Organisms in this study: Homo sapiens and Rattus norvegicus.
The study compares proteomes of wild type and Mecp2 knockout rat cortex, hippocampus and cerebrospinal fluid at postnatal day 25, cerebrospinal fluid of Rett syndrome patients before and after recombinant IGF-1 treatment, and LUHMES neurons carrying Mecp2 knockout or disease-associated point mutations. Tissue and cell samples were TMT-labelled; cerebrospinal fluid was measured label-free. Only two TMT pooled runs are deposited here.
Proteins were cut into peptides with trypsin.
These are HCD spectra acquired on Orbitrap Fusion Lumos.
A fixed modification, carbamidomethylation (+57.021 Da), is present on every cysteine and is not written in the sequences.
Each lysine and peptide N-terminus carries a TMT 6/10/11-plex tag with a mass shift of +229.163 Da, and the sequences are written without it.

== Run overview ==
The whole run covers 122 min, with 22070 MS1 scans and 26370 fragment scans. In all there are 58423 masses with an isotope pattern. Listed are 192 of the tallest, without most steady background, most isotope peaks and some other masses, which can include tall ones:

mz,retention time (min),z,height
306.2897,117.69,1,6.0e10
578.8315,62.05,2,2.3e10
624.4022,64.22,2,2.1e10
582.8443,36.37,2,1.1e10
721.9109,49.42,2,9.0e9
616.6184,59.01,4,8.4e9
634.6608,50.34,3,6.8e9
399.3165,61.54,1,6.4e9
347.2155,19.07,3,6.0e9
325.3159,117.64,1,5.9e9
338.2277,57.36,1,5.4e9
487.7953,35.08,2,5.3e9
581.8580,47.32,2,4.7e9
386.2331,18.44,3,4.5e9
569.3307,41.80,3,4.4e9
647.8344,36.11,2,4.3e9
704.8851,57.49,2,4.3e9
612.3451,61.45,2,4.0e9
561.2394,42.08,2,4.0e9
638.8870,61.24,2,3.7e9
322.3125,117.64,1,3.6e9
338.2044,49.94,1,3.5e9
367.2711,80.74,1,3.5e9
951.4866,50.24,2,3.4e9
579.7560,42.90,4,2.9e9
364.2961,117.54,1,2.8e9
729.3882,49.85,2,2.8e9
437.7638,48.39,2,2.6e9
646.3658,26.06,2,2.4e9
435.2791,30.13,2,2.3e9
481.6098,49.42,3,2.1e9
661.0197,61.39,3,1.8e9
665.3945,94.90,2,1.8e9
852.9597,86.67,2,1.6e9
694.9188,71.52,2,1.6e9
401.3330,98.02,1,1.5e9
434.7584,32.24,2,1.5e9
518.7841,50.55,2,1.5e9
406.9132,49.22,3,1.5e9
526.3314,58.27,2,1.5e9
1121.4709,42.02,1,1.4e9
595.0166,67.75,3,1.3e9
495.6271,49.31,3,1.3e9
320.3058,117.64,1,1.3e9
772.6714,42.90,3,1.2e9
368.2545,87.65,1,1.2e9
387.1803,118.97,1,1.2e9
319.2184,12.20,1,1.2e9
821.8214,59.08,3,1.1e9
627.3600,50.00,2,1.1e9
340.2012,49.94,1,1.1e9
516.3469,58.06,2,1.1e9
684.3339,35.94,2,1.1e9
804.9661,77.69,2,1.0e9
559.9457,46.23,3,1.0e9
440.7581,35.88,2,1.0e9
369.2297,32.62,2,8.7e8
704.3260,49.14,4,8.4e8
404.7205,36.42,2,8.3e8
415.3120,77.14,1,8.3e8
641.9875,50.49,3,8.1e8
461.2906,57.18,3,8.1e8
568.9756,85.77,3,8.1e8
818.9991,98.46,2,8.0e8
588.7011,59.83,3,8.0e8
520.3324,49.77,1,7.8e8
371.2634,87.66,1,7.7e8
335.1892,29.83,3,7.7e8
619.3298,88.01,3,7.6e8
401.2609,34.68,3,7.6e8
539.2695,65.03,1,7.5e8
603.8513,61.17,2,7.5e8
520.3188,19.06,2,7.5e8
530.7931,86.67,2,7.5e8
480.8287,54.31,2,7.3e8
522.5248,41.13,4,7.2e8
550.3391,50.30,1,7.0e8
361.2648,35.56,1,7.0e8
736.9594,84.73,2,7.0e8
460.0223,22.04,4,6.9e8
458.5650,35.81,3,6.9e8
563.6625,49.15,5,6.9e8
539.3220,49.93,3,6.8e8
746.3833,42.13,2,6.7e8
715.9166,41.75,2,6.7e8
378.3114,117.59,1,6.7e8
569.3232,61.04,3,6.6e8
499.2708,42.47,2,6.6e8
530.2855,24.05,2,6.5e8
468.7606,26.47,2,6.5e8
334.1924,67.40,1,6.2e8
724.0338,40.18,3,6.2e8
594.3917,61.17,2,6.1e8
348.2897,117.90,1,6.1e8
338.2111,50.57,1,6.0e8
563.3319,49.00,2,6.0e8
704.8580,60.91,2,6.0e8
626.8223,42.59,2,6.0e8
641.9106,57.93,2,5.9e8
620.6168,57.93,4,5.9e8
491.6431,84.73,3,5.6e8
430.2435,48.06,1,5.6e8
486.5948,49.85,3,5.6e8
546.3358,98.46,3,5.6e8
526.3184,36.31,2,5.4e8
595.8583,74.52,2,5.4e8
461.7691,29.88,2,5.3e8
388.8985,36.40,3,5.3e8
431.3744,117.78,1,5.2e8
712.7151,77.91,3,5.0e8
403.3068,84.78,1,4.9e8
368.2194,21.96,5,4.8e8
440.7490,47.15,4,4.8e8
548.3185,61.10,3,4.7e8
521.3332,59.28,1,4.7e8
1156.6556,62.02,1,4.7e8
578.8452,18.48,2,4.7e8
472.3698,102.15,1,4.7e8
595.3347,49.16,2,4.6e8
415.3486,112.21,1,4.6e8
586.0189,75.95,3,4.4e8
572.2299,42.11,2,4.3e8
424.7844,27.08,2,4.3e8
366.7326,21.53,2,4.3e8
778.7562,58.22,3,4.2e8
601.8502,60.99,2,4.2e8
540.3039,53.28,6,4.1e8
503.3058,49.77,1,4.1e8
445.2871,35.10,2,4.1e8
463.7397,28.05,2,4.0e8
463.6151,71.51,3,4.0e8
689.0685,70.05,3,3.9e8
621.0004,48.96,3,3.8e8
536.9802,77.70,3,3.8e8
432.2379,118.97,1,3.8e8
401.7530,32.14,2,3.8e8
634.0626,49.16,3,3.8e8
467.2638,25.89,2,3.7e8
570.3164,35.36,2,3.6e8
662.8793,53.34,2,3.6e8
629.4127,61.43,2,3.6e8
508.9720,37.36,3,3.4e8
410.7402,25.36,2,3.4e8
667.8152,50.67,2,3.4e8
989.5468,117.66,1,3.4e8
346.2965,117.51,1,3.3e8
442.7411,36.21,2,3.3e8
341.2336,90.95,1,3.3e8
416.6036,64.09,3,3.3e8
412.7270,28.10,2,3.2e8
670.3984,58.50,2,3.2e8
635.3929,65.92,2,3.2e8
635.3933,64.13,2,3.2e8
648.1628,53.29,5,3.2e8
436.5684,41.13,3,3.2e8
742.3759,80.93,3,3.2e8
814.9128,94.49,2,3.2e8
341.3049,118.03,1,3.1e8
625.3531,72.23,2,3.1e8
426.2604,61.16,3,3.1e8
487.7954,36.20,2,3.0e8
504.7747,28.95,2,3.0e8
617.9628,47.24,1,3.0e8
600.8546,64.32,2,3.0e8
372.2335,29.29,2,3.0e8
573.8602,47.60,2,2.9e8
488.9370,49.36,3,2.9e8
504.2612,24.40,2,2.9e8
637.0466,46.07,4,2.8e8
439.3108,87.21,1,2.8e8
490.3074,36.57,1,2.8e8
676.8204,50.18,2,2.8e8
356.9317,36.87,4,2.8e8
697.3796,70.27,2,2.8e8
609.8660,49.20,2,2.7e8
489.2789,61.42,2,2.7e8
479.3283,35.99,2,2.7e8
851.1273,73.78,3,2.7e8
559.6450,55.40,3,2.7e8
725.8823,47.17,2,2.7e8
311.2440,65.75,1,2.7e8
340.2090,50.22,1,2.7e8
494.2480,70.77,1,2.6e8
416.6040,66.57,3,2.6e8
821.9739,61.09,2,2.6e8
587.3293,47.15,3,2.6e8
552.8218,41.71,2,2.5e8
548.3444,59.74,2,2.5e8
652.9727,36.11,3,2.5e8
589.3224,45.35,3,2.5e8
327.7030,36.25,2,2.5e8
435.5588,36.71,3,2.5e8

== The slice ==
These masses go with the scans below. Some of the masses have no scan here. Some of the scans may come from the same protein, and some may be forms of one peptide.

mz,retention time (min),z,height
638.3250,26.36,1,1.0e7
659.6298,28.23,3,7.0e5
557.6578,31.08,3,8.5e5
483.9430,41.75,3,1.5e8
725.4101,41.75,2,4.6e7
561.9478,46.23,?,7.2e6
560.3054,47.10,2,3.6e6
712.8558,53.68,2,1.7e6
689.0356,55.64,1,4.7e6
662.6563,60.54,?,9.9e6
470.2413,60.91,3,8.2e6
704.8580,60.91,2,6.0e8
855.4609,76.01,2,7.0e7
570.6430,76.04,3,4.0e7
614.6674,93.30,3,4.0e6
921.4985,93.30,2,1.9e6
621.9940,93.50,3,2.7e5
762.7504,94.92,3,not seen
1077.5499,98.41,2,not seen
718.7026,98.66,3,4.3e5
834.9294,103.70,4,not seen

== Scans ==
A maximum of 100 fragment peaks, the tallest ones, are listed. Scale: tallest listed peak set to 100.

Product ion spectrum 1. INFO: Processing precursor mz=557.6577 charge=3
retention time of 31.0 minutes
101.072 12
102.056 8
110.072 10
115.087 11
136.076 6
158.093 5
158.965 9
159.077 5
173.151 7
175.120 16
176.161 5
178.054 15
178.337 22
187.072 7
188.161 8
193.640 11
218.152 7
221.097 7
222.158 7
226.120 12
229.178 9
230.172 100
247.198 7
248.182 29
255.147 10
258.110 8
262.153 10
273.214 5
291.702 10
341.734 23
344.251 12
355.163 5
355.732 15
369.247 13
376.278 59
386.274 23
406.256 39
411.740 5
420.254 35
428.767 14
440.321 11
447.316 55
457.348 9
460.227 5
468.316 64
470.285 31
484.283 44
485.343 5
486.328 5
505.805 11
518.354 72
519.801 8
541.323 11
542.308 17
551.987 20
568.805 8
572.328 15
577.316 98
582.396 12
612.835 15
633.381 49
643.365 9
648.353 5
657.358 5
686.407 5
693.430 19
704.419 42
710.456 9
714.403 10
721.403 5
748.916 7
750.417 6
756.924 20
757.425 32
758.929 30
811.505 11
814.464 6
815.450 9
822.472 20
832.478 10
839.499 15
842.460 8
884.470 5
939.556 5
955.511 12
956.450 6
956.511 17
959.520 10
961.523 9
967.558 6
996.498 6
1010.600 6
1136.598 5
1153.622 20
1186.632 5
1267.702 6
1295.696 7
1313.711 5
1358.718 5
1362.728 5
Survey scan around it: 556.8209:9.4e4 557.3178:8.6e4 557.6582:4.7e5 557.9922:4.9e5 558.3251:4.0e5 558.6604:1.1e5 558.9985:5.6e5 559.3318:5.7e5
Peak identities:
376.28	y1
447.32	y2
518.35	y3
633.38	y4
704.42	y5
832.48	y6
961.52	y7
1186.63	y9
386.27	b1
193.64	b1^2
485.34	b2
582.40	b3
291.70	b3^2
710.46	b4
355.73	b4^2
839.50	b5
420.25	b5^2
967.56	b6
484.28	b6^2
519.80	b7^2
1153.62	b8
577.32	b8^2
612.84	b9^2
1295.70	b10
648.35	b10^2
686.41	y5-H2O
814.46	y6-H2O
815.45	y6-NH3
1267.70	y10-H2O
468.32	b2-NH3
693.43	b4-NH3
822.47	b5-NH3
411.74	b5-NH3^2
1136.60	b8-NH3
568.81	b8-NH3^2
457.35	a2
811.51	a5
551.99	parent-NH3^3
159.08	int AD-CO
187.07	int AD
226.12	int PQ
258.11	int QE
355.16	int PQE
101.07	immonium Q
102.06	immonium E
230.17	whole tag
Proposed peptide: RVPQEQADAAK, 99%

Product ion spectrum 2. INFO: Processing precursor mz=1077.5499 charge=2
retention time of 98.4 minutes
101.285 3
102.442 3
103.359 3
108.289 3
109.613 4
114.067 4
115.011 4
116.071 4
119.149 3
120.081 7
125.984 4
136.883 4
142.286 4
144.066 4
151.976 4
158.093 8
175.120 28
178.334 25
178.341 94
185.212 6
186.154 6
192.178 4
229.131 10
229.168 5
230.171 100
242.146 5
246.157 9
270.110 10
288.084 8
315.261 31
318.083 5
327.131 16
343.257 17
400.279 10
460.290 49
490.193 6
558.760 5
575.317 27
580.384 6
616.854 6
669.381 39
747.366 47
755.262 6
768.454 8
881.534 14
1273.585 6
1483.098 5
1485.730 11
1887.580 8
Peak identities:
175.12	y1
246.16	y2
460.29	y4
575.32	y5
747.37	y7
1273.59	y11
1485.73	y13
343.26	b1
400.28	b2
669.38	b5
768.45	b6
881.53	b7
158.09	y1-NH3
229.13	y2-NH3
315.26	a1
270.11	int PGD
288.08	int DGD
327.13	int GPGD
120.08	immonium F
230.17	whole tag
Proposed peptide: IGPGDVLTFYDGDDLTAR, 99%

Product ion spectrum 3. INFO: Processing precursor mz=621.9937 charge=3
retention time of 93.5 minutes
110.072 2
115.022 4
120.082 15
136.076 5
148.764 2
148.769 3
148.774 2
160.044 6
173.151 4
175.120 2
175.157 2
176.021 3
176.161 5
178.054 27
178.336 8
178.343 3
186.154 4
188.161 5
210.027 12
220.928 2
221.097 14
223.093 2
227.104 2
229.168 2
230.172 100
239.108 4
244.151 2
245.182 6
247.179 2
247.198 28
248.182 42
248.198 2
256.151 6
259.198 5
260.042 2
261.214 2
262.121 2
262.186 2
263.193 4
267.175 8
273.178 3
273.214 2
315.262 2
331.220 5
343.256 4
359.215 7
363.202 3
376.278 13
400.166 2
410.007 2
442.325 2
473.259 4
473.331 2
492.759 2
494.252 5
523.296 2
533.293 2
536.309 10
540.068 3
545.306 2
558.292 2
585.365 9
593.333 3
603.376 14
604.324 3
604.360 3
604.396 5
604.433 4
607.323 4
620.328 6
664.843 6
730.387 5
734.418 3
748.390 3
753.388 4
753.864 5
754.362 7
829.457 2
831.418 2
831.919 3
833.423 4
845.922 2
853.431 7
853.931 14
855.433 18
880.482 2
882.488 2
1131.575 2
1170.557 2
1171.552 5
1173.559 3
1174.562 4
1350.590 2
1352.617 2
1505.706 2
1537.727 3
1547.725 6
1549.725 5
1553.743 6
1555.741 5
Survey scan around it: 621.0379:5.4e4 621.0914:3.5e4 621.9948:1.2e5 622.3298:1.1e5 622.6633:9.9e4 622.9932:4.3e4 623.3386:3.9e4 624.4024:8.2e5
Peak identities:
376.28	y1
536.31	y2
492.76	y6^2
1131.58	y7
753.39	y10^2
359.22	b1
473.26	b2
620.33	b3
880.48	b5
331.22	a1
120.08	immonium F
230.17	whole tag
Proposed peptide: ENFLFLTPDCK and a sodium ion in place of a proton (+21.982 Da), position not fixed by the fragments, 40%; alternatively none of these, 60%

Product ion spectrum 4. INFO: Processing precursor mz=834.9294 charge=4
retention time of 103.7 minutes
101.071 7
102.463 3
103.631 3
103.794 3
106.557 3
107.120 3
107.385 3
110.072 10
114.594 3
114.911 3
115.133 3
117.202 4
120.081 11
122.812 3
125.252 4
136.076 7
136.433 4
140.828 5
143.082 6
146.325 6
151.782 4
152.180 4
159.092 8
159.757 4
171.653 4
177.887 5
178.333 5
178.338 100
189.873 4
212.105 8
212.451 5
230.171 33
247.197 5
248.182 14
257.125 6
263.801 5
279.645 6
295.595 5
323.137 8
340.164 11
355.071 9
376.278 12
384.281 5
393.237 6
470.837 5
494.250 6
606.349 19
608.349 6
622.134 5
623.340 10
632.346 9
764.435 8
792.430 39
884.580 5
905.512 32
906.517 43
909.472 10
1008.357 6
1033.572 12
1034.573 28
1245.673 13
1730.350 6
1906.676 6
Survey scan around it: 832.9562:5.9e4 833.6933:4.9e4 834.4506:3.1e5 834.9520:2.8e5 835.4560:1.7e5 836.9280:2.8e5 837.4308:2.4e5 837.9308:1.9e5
Peak identities: none
Proposed peptide: none found

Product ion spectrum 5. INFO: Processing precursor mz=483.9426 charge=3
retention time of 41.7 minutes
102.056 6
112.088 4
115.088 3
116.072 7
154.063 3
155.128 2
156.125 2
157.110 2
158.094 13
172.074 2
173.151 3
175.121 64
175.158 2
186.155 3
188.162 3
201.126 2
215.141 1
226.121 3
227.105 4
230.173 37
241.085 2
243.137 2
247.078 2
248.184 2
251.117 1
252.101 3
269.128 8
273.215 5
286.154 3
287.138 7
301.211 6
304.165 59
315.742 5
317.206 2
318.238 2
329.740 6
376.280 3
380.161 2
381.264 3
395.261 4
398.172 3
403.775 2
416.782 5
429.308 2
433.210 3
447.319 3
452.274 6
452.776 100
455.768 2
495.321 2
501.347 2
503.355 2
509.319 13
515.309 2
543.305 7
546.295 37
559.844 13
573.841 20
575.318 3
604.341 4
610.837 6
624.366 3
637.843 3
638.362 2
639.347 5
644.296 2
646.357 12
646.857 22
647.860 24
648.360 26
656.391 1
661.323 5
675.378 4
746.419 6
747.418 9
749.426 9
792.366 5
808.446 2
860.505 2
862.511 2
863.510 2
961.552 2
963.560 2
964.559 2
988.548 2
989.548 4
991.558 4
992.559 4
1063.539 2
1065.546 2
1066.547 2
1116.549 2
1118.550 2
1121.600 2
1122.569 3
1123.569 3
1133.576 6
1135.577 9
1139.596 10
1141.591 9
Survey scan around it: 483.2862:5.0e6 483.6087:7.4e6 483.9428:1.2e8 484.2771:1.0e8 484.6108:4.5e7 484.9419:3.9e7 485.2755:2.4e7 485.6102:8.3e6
Peak identities:
175.12	y1
304.17	y2
433.21	y3
546.30	y4
661.32	y5
792.37	y6
575.32	y7^2
301.21	b1
329.74	b2^2
395.26	b3^2
452.78	b4^2
509.32	b5^2
573.84	b6^2
638.36	b7^2
157.11	y1-H2O
158.09	y1-NH3
286.15	y2-H2O
287.14	y2-NH3
644.30	y5-NH3
273.22	a1
215.14	int LE-CO
243.14	int LE
247.08	int MD
604.34	int KMD
102.06	immonium E
112.09	immonium R-NH3
230.17	whole tag
Proposed peptide: AKMDLEER, 99%

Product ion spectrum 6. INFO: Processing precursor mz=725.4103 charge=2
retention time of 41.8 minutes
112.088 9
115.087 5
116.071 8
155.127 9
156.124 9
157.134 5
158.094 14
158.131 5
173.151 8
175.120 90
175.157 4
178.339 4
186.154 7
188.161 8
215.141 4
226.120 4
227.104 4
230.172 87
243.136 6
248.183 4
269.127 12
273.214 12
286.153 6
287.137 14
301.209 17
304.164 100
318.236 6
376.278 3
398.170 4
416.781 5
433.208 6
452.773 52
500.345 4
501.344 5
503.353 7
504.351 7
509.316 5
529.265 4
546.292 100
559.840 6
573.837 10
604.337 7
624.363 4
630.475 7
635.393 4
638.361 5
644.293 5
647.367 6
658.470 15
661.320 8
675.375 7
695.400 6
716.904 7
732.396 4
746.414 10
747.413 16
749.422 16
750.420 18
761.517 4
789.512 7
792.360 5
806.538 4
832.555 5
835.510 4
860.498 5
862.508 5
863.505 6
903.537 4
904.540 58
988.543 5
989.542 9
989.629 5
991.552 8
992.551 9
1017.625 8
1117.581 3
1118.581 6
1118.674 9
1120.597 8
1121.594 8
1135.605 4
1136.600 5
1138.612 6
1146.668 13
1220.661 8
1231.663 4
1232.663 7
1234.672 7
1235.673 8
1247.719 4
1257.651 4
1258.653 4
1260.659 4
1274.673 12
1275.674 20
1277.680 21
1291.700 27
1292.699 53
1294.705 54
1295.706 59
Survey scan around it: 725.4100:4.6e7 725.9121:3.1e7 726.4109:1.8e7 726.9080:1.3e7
Same neutral mass as scan 5, at another charge and at about the same time. Recurring here: that scan's b6^2, b7^2, y1, y2, y3, y4, y5 and y6.
Peak identities:
175.12	y1
304.16	y2
433.21	y3
546.29	y4
661.32	y5
792.36	y6
301.21	b1
658.47	b2
789.51	b3
904.54	b4
452.77	b4^2
1017.63	b5
509.32	b5^2
1146.67	b6
573.84	b6^2
638.36	b7^2
158.09	y1-NH3
286.15	y2-H2O
287.14	y2-NH3
529.27	y4-NH3
644.29	y5-NH3
273.21	a1
630.48	a2
761.52	a3
989.63	a5
1118.67	a6
716.90	parent-NH3^2
215.14	int LE-CO
243.14	int LE
604.34	int KMD
112.09	immonium R-NH3
230.17	whole tag
Proposed peptide: AKMDLEER, 99%

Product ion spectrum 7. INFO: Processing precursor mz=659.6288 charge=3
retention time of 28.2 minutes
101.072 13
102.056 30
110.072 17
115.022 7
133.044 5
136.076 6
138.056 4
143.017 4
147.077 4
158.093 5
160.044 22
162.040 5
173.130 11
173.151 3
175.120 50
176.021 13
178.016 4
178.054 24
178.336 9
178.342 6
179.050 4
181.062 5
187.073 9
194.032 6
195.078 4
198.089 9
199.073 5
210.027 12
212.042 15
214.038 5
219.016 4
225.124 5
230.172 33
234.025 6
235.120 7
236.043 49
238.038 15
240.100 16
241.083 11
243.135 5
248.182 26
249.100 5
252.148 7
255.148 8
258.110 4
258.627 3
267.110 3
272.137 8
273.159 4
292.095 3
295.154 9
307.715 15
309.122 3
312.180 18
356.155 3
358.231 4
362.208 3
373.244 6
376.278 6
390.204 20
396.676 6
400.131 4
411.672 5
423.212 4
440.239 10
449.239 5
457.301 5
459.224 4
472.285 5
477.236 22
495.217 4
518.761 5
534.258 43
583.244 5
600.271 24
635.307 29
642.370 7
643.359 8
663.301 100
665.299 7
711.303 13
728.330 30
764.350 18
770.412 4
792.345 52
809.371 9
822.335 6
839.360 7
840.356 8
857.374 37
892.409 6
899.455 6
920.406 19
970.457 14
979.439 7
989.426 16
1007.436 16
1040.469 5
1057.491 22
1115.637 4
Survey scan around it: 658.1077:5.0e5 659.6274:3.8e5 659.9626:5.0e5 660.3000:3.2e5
Peak identities:
175.12	y1
312.18	y2
440.24	y3
600.27	y4
728.33	y5
857.37	y6
970.46	y7
1057.49	y8
390.20	b1
477.24	b2
534.26	b3
663.30	b4
792.35	b5
920.41	b6
1007.44	b7
158.09	y1-NH3
295.15	y2-NH3
423.21	y3-NH3
583.24	y4-NH3
711.30	y5-NH3
356.16	y5-NH3^2
839.36	y6-H2O
1040.47	y8-NH3
459.22	b2-H2O
989.43	b7-H2O
362.21	a1
449.24	a2
635.31	a4
764.35	a5
892.41	a6
979.44	a7
187.07	int GE
225.12	int LE-H2O
240.10	int EQ-H2O
243.14	int LE
258.11	int EQ
101.07	immonium Q
102.06	immonium E
110.07	immonium H
133.04	immonium C(cam)
230.17	whole tag
Proposed peptide: CSGEEQSLEQCQHR, 99%

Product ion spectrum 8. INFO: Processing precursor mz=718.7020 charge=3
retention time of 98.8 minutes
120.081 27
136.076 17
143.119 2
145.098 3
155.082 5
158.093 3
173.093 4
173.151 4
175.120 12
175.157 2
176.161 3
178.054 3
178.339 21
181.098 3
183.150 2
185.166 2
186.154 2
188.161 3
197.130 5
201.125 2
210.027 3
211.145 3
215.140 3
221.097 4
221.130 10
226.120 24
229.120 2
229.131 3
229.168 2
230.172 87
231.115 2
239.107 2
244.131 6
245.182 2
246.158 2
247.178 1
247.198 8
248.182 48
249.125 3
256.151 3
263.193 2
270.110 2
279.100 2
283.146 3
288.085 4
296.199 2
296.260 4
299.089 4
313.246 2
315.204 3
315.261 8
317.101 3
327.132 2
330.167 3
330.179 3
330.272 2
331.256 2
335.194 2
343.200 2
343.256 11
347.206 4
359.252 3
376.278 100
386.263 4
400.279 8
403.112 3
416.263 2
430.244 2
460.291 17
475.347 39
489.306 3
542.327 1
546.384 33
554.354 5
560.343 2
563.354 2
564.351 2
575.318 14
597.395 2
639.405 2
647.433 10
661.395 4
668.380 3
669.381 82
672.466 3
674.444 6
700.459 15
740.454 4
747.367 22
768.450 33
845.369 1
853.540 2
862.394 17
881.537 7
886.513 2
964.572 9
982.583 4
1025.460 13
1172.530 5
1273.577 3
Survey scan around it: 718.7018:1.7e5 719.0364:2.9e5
Same neutral mass as scan 2, in a different charge state and at about the same time. Shared peaks include that scan's b6, b7, y1, y2, y4, y5, y7 and y11.
Peak identities:
175.12	y1
246.16	y2
347.21	y3
460.29	y4
575.32	y5
747.37	y7
862.39	y8
1025.46	y9
1172.53	y10
1273.58	y11
343.26	b1
400.28	b2
554.35	b4
669.38	b5
768.45	b6
881.54	b7
982.58	b8
158.09	y1-NH3
229.13	y2-NH3
330.18	y3-NH3
845.37	y8-NH3
964.57	b8-H2O
315.26	a1
740.45	a6
853.54	a7
270.11	int PGD
288.09	int DGD
327.13	int GPGD
330.17	int DLT
403.11	int DGDD
120.08	immonium F
136.08	immonium Y
230.17	whole tag
Proposed peptide: IGPGDVLTFYDGDDLTAR, 99%

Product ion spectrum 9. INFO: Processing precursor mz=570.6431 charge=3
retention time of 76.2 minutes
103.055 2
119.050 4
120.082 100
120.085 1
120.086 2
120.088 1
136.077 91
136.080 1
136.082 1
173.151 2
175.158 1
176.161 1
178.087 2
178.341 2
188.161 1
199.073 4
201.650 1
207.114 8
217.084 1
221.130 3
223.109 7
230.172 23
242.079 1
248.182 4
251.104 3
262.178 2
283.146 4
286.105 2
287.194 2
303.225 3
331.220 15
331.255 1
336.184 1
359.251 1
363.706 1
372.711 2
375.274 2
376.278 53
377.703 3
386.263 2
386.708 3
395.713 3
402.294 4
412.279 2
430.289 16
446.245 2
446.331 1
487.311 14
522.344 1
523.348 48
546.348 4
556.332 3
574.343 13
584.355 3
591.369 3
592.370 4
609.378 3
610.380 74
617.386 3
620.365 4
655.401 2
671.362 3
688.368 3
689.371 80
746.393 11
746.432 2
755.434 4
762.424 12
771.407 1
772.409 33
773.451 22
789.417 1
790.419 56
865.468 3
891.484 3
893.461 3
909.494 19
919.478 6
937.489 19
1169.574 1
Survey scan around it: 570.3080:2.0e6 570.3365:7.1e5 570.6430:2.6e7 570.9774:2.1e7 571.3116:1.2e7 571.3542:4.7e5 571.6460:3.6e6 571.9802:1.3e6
Peak identities:
376.28	y1
523.35	y2
262.18	y2^2
610.38	y3
773.45	y4
331.22	b1
430.29	b2
487.31	b3
574.34	b4
689.37	b5
790.42	b6
937.49	b7
359.25	y1-NH3
592.37	y3-H2O
755.43	y4-H2O
412.28	b2-H2O
556.33	b4-H2O
671.36	b5-H2O
772.41	b6-H2O
919.48	b7-H2O
1169.57	b9-H2O
303.23	a1
402.29	a2
546.35	a4
762.42	a6
909.49	a7
199.07	int DT-H2O
217.08	int DT
223.11	int YS-CO
251.10	int YS
120.08	immonium F
136.08	immonium Y
230.17	whole tag
Proposed peptide: TVGSDTFYSFK, 99%

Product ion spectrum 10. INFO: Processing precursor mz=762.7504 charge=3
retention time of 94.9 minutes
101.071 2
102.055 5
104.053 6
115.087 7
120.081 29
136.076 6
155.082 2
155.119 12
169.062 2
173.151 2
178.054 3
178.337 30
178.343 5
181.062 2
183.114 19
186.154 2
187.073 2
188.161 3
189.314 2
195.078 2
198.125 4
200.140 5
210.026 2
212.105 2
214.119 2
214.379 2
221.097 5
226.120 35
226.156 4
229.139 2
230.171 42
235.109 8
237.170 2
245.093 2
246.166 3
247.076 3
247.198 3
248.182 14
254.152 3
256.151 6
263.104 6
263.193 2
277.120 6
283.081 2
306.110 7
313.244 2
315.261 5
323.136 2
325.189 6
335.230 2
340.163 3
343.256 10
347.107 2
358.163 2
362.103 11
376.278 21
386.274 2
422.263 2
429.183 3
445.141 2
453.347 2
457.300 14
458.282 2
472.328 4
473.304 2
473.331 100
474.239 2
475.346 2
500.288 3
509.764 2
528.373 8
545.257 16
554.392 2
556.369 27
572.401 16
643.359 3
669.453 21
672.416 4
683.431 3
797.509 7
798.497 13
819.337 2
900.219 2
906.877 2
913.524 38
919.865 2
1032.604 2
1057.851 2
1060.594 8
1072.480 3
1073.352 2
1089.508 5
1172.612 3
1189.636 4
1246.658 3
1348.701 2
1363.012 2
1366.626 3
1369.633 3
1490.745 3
Peak identities:
376.28	y1
473.33	y2
237.17	y2^2
572.40	y3
797.51	y5
343.26	b1
457.30	b2
556.37	b3
669.45	b4
798.50	b5
913.52	b6
1060.59	b7
1189.64	b8
1246.66	b9
554.39	y3-H2O
683.43	y4-NH3
1172.61	b8-NH3
315.26	a1
528.37	a3
1032.60	a7
169.06	int EG-H2O
187.07	int EG
198.13	int PQ-CO
212.11	int NP
214.12	int NV
226.12	int PQ
235.11	int DF-CO
263.10	int DF
277.12	int FE
325.19	int PQV
340.16	int NPQ
358.16	int LED
101.07	immonium Q
102.06	immonium E
120.08	immonium F
230.17	whole tag
Proposed peptide: INVLEDFEGENPQVPK, 99%

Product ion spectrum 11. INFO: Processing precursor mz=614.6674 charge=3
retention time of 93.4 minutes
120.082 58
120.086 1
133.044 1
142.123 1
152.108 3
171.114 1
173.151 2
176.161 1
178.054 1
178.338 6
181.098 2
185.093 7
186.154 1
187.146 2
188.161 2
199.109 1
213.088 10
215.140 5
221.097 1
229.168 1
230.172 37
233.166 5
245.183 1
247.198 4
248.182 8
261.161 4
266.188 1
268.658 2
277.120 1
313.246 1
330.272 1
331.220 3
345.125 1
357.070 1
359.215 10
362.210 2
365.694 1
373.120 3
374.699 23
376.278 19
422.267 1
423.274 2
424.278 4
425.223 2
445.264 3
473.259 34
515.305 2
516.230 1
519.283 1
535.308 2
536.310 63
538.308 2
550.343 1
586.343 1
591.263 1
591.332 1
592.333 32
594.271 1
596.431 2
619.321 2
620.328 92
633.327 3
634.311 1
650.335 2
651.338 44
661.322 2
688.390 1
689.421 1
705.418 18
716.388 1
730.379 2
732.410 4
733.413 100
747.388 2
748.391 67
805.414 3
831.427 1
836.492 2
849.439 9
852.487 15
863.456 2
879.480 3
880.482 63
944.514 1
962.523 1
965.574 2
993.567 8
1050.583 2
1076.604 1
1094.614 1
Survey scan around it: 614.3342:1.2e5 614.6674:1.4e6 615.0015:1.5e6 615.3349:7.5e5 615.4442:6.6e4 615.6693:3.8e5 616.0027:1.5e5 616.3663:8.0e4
Peak identities:
376.28	y1
536.31	y2
268.66	y2^2
651.34	y3
748.39	y4
374.70	y4^2
849.44	y5
425.22	y5^2
962.52	y6
359.22	b1
473.26	b2
620.33	b3
733.41	b4
880.48	b5
993.57	b6
1094.61	b7
519.28	y2-NH3
633.33	y3-H2O
634.31	y3-NH3
730.38	y4-H2O
365.69	y4-H2O^2
831.43	y5-H2O
944.51	y6-H2O
716.39	b4-NH3
863.46	b5-NH3
1076.60	b7-H2O
331.22	a1
445.26	a2
592.33	a3
705.42	a4
852.49	a5
965.57	a6
171.11	int TP-CO
181.10	int TP-H2O
185.09	int PD-CO
187.15	int LT-CO
199.11	int TP
213.09	int PD
215.14	int LT
233.17	int FL-CO
261.16	int FL
362.21	int FLT
373.12	int PDC
120.08	immonium F
133.04	immonium C(cam)
230.17	whole tag
Proposed peptide: ENFLFLTPDCK, 99%

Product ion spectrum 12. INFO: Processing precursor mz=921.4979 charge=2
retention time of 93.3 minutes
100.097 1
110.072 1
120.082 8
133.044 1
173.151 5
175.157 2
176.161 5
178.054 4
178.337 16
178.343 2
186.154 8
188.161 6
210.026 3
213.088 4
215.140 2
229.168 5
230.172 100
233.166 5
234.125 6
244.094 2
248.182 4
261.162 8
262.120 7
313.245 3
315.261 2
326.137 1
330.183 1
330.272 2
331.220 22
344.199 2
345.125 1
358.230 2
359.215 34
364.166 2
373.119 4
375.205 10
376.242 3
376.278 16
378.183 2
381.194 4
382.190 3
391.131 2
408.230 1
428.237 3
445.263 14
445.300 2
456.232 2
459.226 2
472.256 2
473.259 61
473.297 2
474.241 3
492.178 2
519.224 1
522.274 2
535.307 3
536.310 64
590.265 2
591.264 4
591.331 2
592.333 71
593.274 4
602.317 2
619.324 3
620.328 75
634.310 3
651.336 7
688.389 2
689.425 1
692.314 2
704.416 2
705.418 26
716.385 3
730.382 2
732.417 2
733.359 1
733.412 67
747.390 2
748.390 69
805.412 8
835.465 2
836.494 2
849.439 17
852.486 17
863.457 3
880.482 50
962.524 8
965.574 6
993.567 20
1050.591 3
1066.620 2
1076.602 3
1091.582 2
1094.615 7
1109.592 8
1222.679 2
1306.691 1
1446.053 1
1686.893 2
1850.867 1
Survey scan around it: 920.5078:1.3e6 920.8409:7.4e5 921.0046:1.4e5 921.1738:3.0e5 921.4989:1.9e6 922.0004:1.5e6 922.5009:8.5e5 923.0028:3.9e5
Same neutral mass as scan 11, in a different charge state and at about the same time. Recurring here: that scan's b6, b7, y1, y2, y3, y4, y5 and y6.
Peak identities:
376.28	y1
536.31	y2
651.34	y3
748.39	y4
849.44	y5
962.52	y6
1109.59	y7
1222.68	y8
359.22	b1
473.26	b2
620.33	b3
733.41	b4
880.48	b5
993.57	b6
1094.62	b7
1306.69	b9
634.31	y3-NH3
730.38	y4-H2O
1091.58	y7-H2O
456.23	b2-NH3
602.32	b3-H2O
716.39	b4-NH3
863.46	b5-NH3
1076.60	b7-H2O
331.22	a1
445.26	a2
592.33	a3
705.42	a4
852.49	a5
965.57	a6
1066.62	a7
213.09	int PD
215.14	int LT
233.17	int FL-CO
234.13	int NF-CO
261.16	int FL
262.12	int NF
373.12	int PDC
375.21	int NFL
408.23	int FLF
522.27	int NFLF
120.08	immonium F
133.04	immonium C(cam)
230.17	whole tag
Proposed peptide: ENFLFLTPDCK, 99%

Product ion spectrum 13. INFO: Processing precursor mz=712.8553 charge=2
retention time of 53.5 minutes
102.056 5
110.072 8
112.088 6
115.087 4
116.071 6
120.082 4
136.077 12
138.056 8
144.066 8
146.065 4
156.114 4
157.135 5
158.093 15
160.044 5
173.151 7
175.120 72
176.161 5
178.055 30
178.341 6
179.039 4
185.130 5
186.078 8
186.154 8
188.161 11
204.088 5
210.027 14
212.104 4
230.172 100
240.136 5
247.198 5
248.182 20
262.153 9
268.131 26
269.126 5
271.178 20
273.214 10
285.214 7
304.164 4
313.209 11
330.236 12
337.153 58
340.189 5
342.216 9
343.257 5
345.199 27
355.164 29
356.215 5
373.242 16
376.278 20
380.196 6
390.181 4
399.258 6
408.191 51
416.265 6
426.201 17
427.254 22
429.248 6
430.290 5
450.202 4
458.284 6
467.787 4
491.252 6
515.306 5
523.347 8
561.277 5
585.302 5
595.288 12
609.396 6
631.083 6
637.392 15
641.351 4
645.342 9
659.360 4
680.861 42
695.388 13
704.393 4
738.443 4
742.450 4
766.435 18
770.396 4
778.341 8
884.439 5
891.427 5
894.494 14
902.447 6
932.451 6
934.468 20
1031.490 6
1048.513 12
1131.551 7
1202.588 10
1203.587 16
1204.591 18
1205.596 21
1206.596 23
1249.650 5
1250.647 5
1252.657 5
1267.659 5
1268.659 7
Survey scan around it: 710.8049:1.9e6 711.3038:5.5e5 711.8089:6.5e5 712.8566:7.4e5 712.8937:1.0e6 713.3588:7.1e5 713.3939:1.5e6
Peak identities:
175.12	y1
304.16	y2
595.29	y4
934.47	y7
1048.51	y8
491.25	b2
158.09	y1-NH3
450.20	y3-NH3
1031.49	y8-NH3
427.25	b2-CH4SO
637.39	b4-CH4SO
766.44	b5-CH4SO
894.49	b6-CH4SO
680.86	parent-CH4SO^2
102.06	immonium E
112.09	immonium R-NH3
136.08	immonium Y
230.17	whole tag
Proposed peptide: M(ox)NPLEQYER, 90%

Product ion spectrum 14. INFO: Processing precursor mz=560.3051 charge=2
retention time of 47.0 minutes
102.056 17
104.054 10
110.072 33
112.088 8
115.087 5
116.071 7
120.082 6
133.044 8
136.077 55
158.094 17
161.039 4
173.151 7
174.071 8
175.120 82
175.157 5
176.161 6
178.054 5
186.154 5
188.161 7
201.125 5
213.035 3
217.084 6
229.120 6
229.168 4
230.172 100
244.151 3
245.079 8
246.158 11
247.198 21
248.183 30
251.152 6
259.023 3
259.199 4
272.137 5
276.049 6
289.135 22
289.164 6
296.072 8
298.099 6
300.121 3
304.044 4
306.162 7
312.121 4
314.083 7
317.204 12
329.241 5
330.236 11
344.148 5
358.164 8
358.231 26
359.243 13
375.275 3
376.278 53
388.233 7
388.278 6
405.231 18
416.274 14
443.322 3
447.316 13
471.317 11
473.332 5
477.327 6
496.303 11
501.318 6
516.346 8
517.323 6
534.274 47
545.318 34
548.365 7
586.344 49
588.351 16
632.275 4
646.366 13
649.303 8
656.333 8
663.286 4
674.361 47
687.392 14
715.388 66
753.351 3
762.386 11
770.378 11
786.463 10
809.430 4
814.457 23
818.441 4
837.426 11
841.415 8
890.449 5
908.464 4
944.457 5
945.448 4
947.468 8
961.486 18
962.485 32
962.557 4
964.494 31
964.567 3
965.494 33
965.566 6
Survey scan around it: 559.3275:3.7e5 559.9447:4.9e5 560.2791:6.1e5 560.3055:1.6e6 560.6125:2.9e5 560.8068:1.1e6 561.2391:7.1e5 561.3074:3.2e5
Peak identities:
175.12	y1
306.16	y2
405.23	y3
534.27	y4
649.30	y5
762.39	y6
358.23	b1
471.32	b2
586.34	b3
715.39	b4
814.46	b5
158.09	y1-NH3
289.14	y2-NH3
632.28	y5-NH3
330.24	a1
443.32	a2
687.39	a4
786.46	a5
344.15	int N(deam)EV
358.16	int IN(deam)E
102.06	immonium E
104.05	immonium M
112.09	immonium R-NH3
230.17	whole tag
Proposed peptide: QIN(deam)EVMR, 99%

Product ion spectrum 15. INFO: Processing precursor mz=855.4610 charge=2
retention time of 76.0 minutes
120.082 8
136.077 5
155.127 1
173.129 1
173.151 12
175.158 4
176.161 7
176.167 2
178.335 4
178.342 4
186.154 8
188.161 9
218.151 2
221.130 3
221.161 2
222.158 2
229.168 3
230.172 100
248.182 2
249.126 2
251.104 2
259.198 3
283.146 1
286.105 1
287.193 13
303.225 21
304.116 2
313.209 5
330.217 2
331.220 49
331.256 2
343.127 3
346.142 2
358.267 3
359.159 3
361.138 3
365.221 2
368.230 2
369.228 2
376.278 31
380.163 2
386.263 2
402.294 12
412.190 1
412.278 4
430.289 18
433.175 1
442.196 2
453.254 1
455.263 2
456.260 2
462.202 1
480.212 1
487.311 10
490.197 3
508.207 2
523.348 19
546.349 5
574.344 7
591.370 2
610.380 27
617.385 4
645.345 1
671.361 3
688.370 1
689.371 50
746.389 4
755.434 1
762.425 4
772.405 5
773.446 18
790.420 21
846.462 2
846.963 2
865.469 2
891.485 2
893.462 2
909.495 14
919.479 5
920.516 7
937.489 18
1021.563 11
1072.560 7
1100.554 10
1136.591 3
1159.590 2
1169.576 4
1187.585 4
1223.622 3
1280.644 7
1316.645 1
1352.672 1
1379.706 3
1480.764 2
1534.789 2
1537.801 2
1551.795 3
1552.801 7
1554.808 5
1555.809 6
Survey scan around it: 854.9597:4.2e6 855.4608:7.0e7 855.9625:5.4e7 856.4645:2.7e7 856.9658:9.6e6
Same neutral mass as scan 9, at another charge and at about the same time. The peaks in common include that scan's b4, b5, b6, b7, y1, y2, y3 and y4.
Peak identities:
376.28	y1
523.35	y2
610.38	y3
773.45	y4
920.52	y5
1021.56	y6
1136.59	y7
1223.62	y8
1280.64	y9
1379.71	y10
331.22	b1
430.29	b2
487.31	b3
574.34	b4
689.37	b5
790.42	b6
937.49	b7
1100.55	b8
1187.59	b9
358.27	y1-H2O
755.43	y4-H2O
412.28	b2-H2O
671.36	b5-H2O
772.41	b6-H2O
919.48	b7-H2O
1169.58	b9-H2O
1316.65	b10-H2O
303.23	a1
402.29	a2
546.35	a4
762.43	a6
909.50	a7
1072.56	a8
1159.59	a9
846.46	parent-H2O^2
221.13	int TF-CO
249.13	int TF
251.10	int YS
286.11	int SDT-H2O
304.12	int SDT
359.16	int VGSD
361.14	int GSDT
412.19	int TFY
120.08	immonium F
136.08	immonium Y
230.17	whole tag
846.96	parent-H2O^2 M+1
Proposed peptide: TVGSDTFYSFK, 99%

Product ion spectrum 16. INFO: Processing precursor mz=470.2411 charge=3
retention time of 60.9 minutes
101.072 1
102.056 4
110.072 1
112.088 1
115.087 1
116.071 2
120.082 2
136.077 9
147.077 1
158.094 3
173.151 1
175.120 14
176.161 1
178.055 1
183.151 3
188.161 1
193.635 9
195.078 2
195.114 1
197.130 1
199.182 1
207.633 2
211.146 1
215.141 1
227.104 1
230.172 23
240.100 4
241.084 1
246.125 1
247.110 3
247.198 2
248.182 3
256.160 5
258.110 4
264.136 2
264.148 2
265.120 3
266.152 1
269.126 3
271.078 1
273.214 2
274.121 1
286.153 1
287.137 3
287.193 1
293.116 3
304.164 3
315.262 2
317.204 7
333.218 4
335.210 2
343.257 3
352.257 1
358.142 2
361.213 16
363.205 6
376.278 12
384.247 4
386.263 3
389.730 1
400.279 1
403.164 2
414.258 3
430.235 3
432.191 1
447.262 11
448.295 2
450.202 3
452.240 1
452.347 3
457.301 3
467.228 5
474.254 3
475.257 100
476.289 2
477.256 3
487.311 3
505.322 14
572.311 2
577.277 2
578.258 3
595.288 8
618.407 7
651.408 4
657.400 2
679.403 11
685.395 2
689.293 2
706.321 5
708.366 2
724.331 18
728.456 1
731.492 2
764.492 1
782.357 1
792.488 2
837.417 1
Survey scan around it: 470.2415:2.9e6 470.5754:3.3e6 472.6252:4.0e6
Against scan 13, this peptide measures about 15.99 Da lighter. Recurring here: that scan's y1, y2 and y4. Moved by the same mass: scan 13's b2 to 475.26.
Peak identities:
175.12	y1
304.16	y2
467.23	y3
595.29	y4
724.33	y5
837.42	y6
361.21	b1
475.26	b2
572.31	b3
685.40	b4
158.09	y1-NH3
286.15	y2-H2O
287.14	y2-NH3
450.20	y3-NH3
577.28	y4-H2O
578.26	y4-NH3
706.32	y5-H2O
333.22	a1
447.26	a2
657.40	a4
183.15	int PL-CO
211.15	int PL
240.10	int EQ-H2O
258.11	int EQ
265.12	int YE-CO
293.12	int YE
101.07	immonium Q
102.06	immonium E
112.09	immonium R-NH3
136.08	immonium Y
230.17	whole tag
Proposed peptide: MNPLEQYER, 99%

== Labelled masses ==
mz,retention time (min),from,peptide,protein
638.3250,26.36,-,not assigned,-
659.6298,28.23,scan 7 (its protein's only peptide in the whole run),CSGEEQSLEQCQHR,CD5L (rests on one peptide)
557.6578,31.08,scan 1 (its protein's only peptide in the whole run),RVPQEQADAAK,ADGRB3 (rests on one peptide)
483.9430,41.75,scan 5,AKMDLEER,APLP1
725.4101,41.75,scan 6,AKMDLEER,APLP1
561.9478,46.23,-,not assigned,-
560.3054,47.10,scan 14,QIN(deam)EVMR,APLP1
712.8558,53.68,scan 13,M(ox)NPLEQYER,APLP1
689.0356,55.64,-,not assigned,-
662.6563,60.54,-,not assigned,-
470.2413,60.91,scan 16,MNPLEQYER,APLP1
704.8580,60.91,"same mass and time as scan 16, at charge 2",MNPLEQYER,APLP1
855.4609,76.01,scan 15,TVGSDTFYSFK,KNG1
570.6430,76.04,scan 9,TVGSDTFYSFK,KNG1
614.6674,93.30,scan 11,ENFLFLTPDCK,KNG1
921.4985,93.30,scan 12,ENFLFLTPDCK,KNG1
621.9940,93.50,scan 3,ENFLFLTPDCK with a sodium ion in place of a proton (+21.982 Da) (unlocalised) (only a guess),"KNG1, if the peptide is right"
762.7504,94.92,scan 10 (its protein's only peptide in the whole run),INVLEDFEGENPQVPK,EFNA3 (rests on one peptide)
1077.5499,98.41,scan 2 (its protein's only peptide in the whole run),IGPGDVLTFYDGDDLTAR,SEZ6 (rests on one peptide)
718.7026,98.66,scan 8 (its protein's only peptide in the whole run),IGPGDVLTFYDGDDLTAR,SEZ6 (rests on one peptide)
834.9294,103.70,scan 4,not assigned,-

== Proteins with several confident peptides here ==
- Scans 5, 6, 13, 14 and 16: 3 peptides of Amyloid beta precursor like protein 1 (APLP1, P51693, Homo sapiens). These scans cover residues 313-320, 324-330 and 540-548 of its 650 residues.
- Scans 9, 11, 12 and 15: 2 peptides of Kininogen-1 (KNG1, P01042, Homo sapiens). These scans cover residues 65-75 and 209-219 of its 644 residues. Scan 3 may belong here too.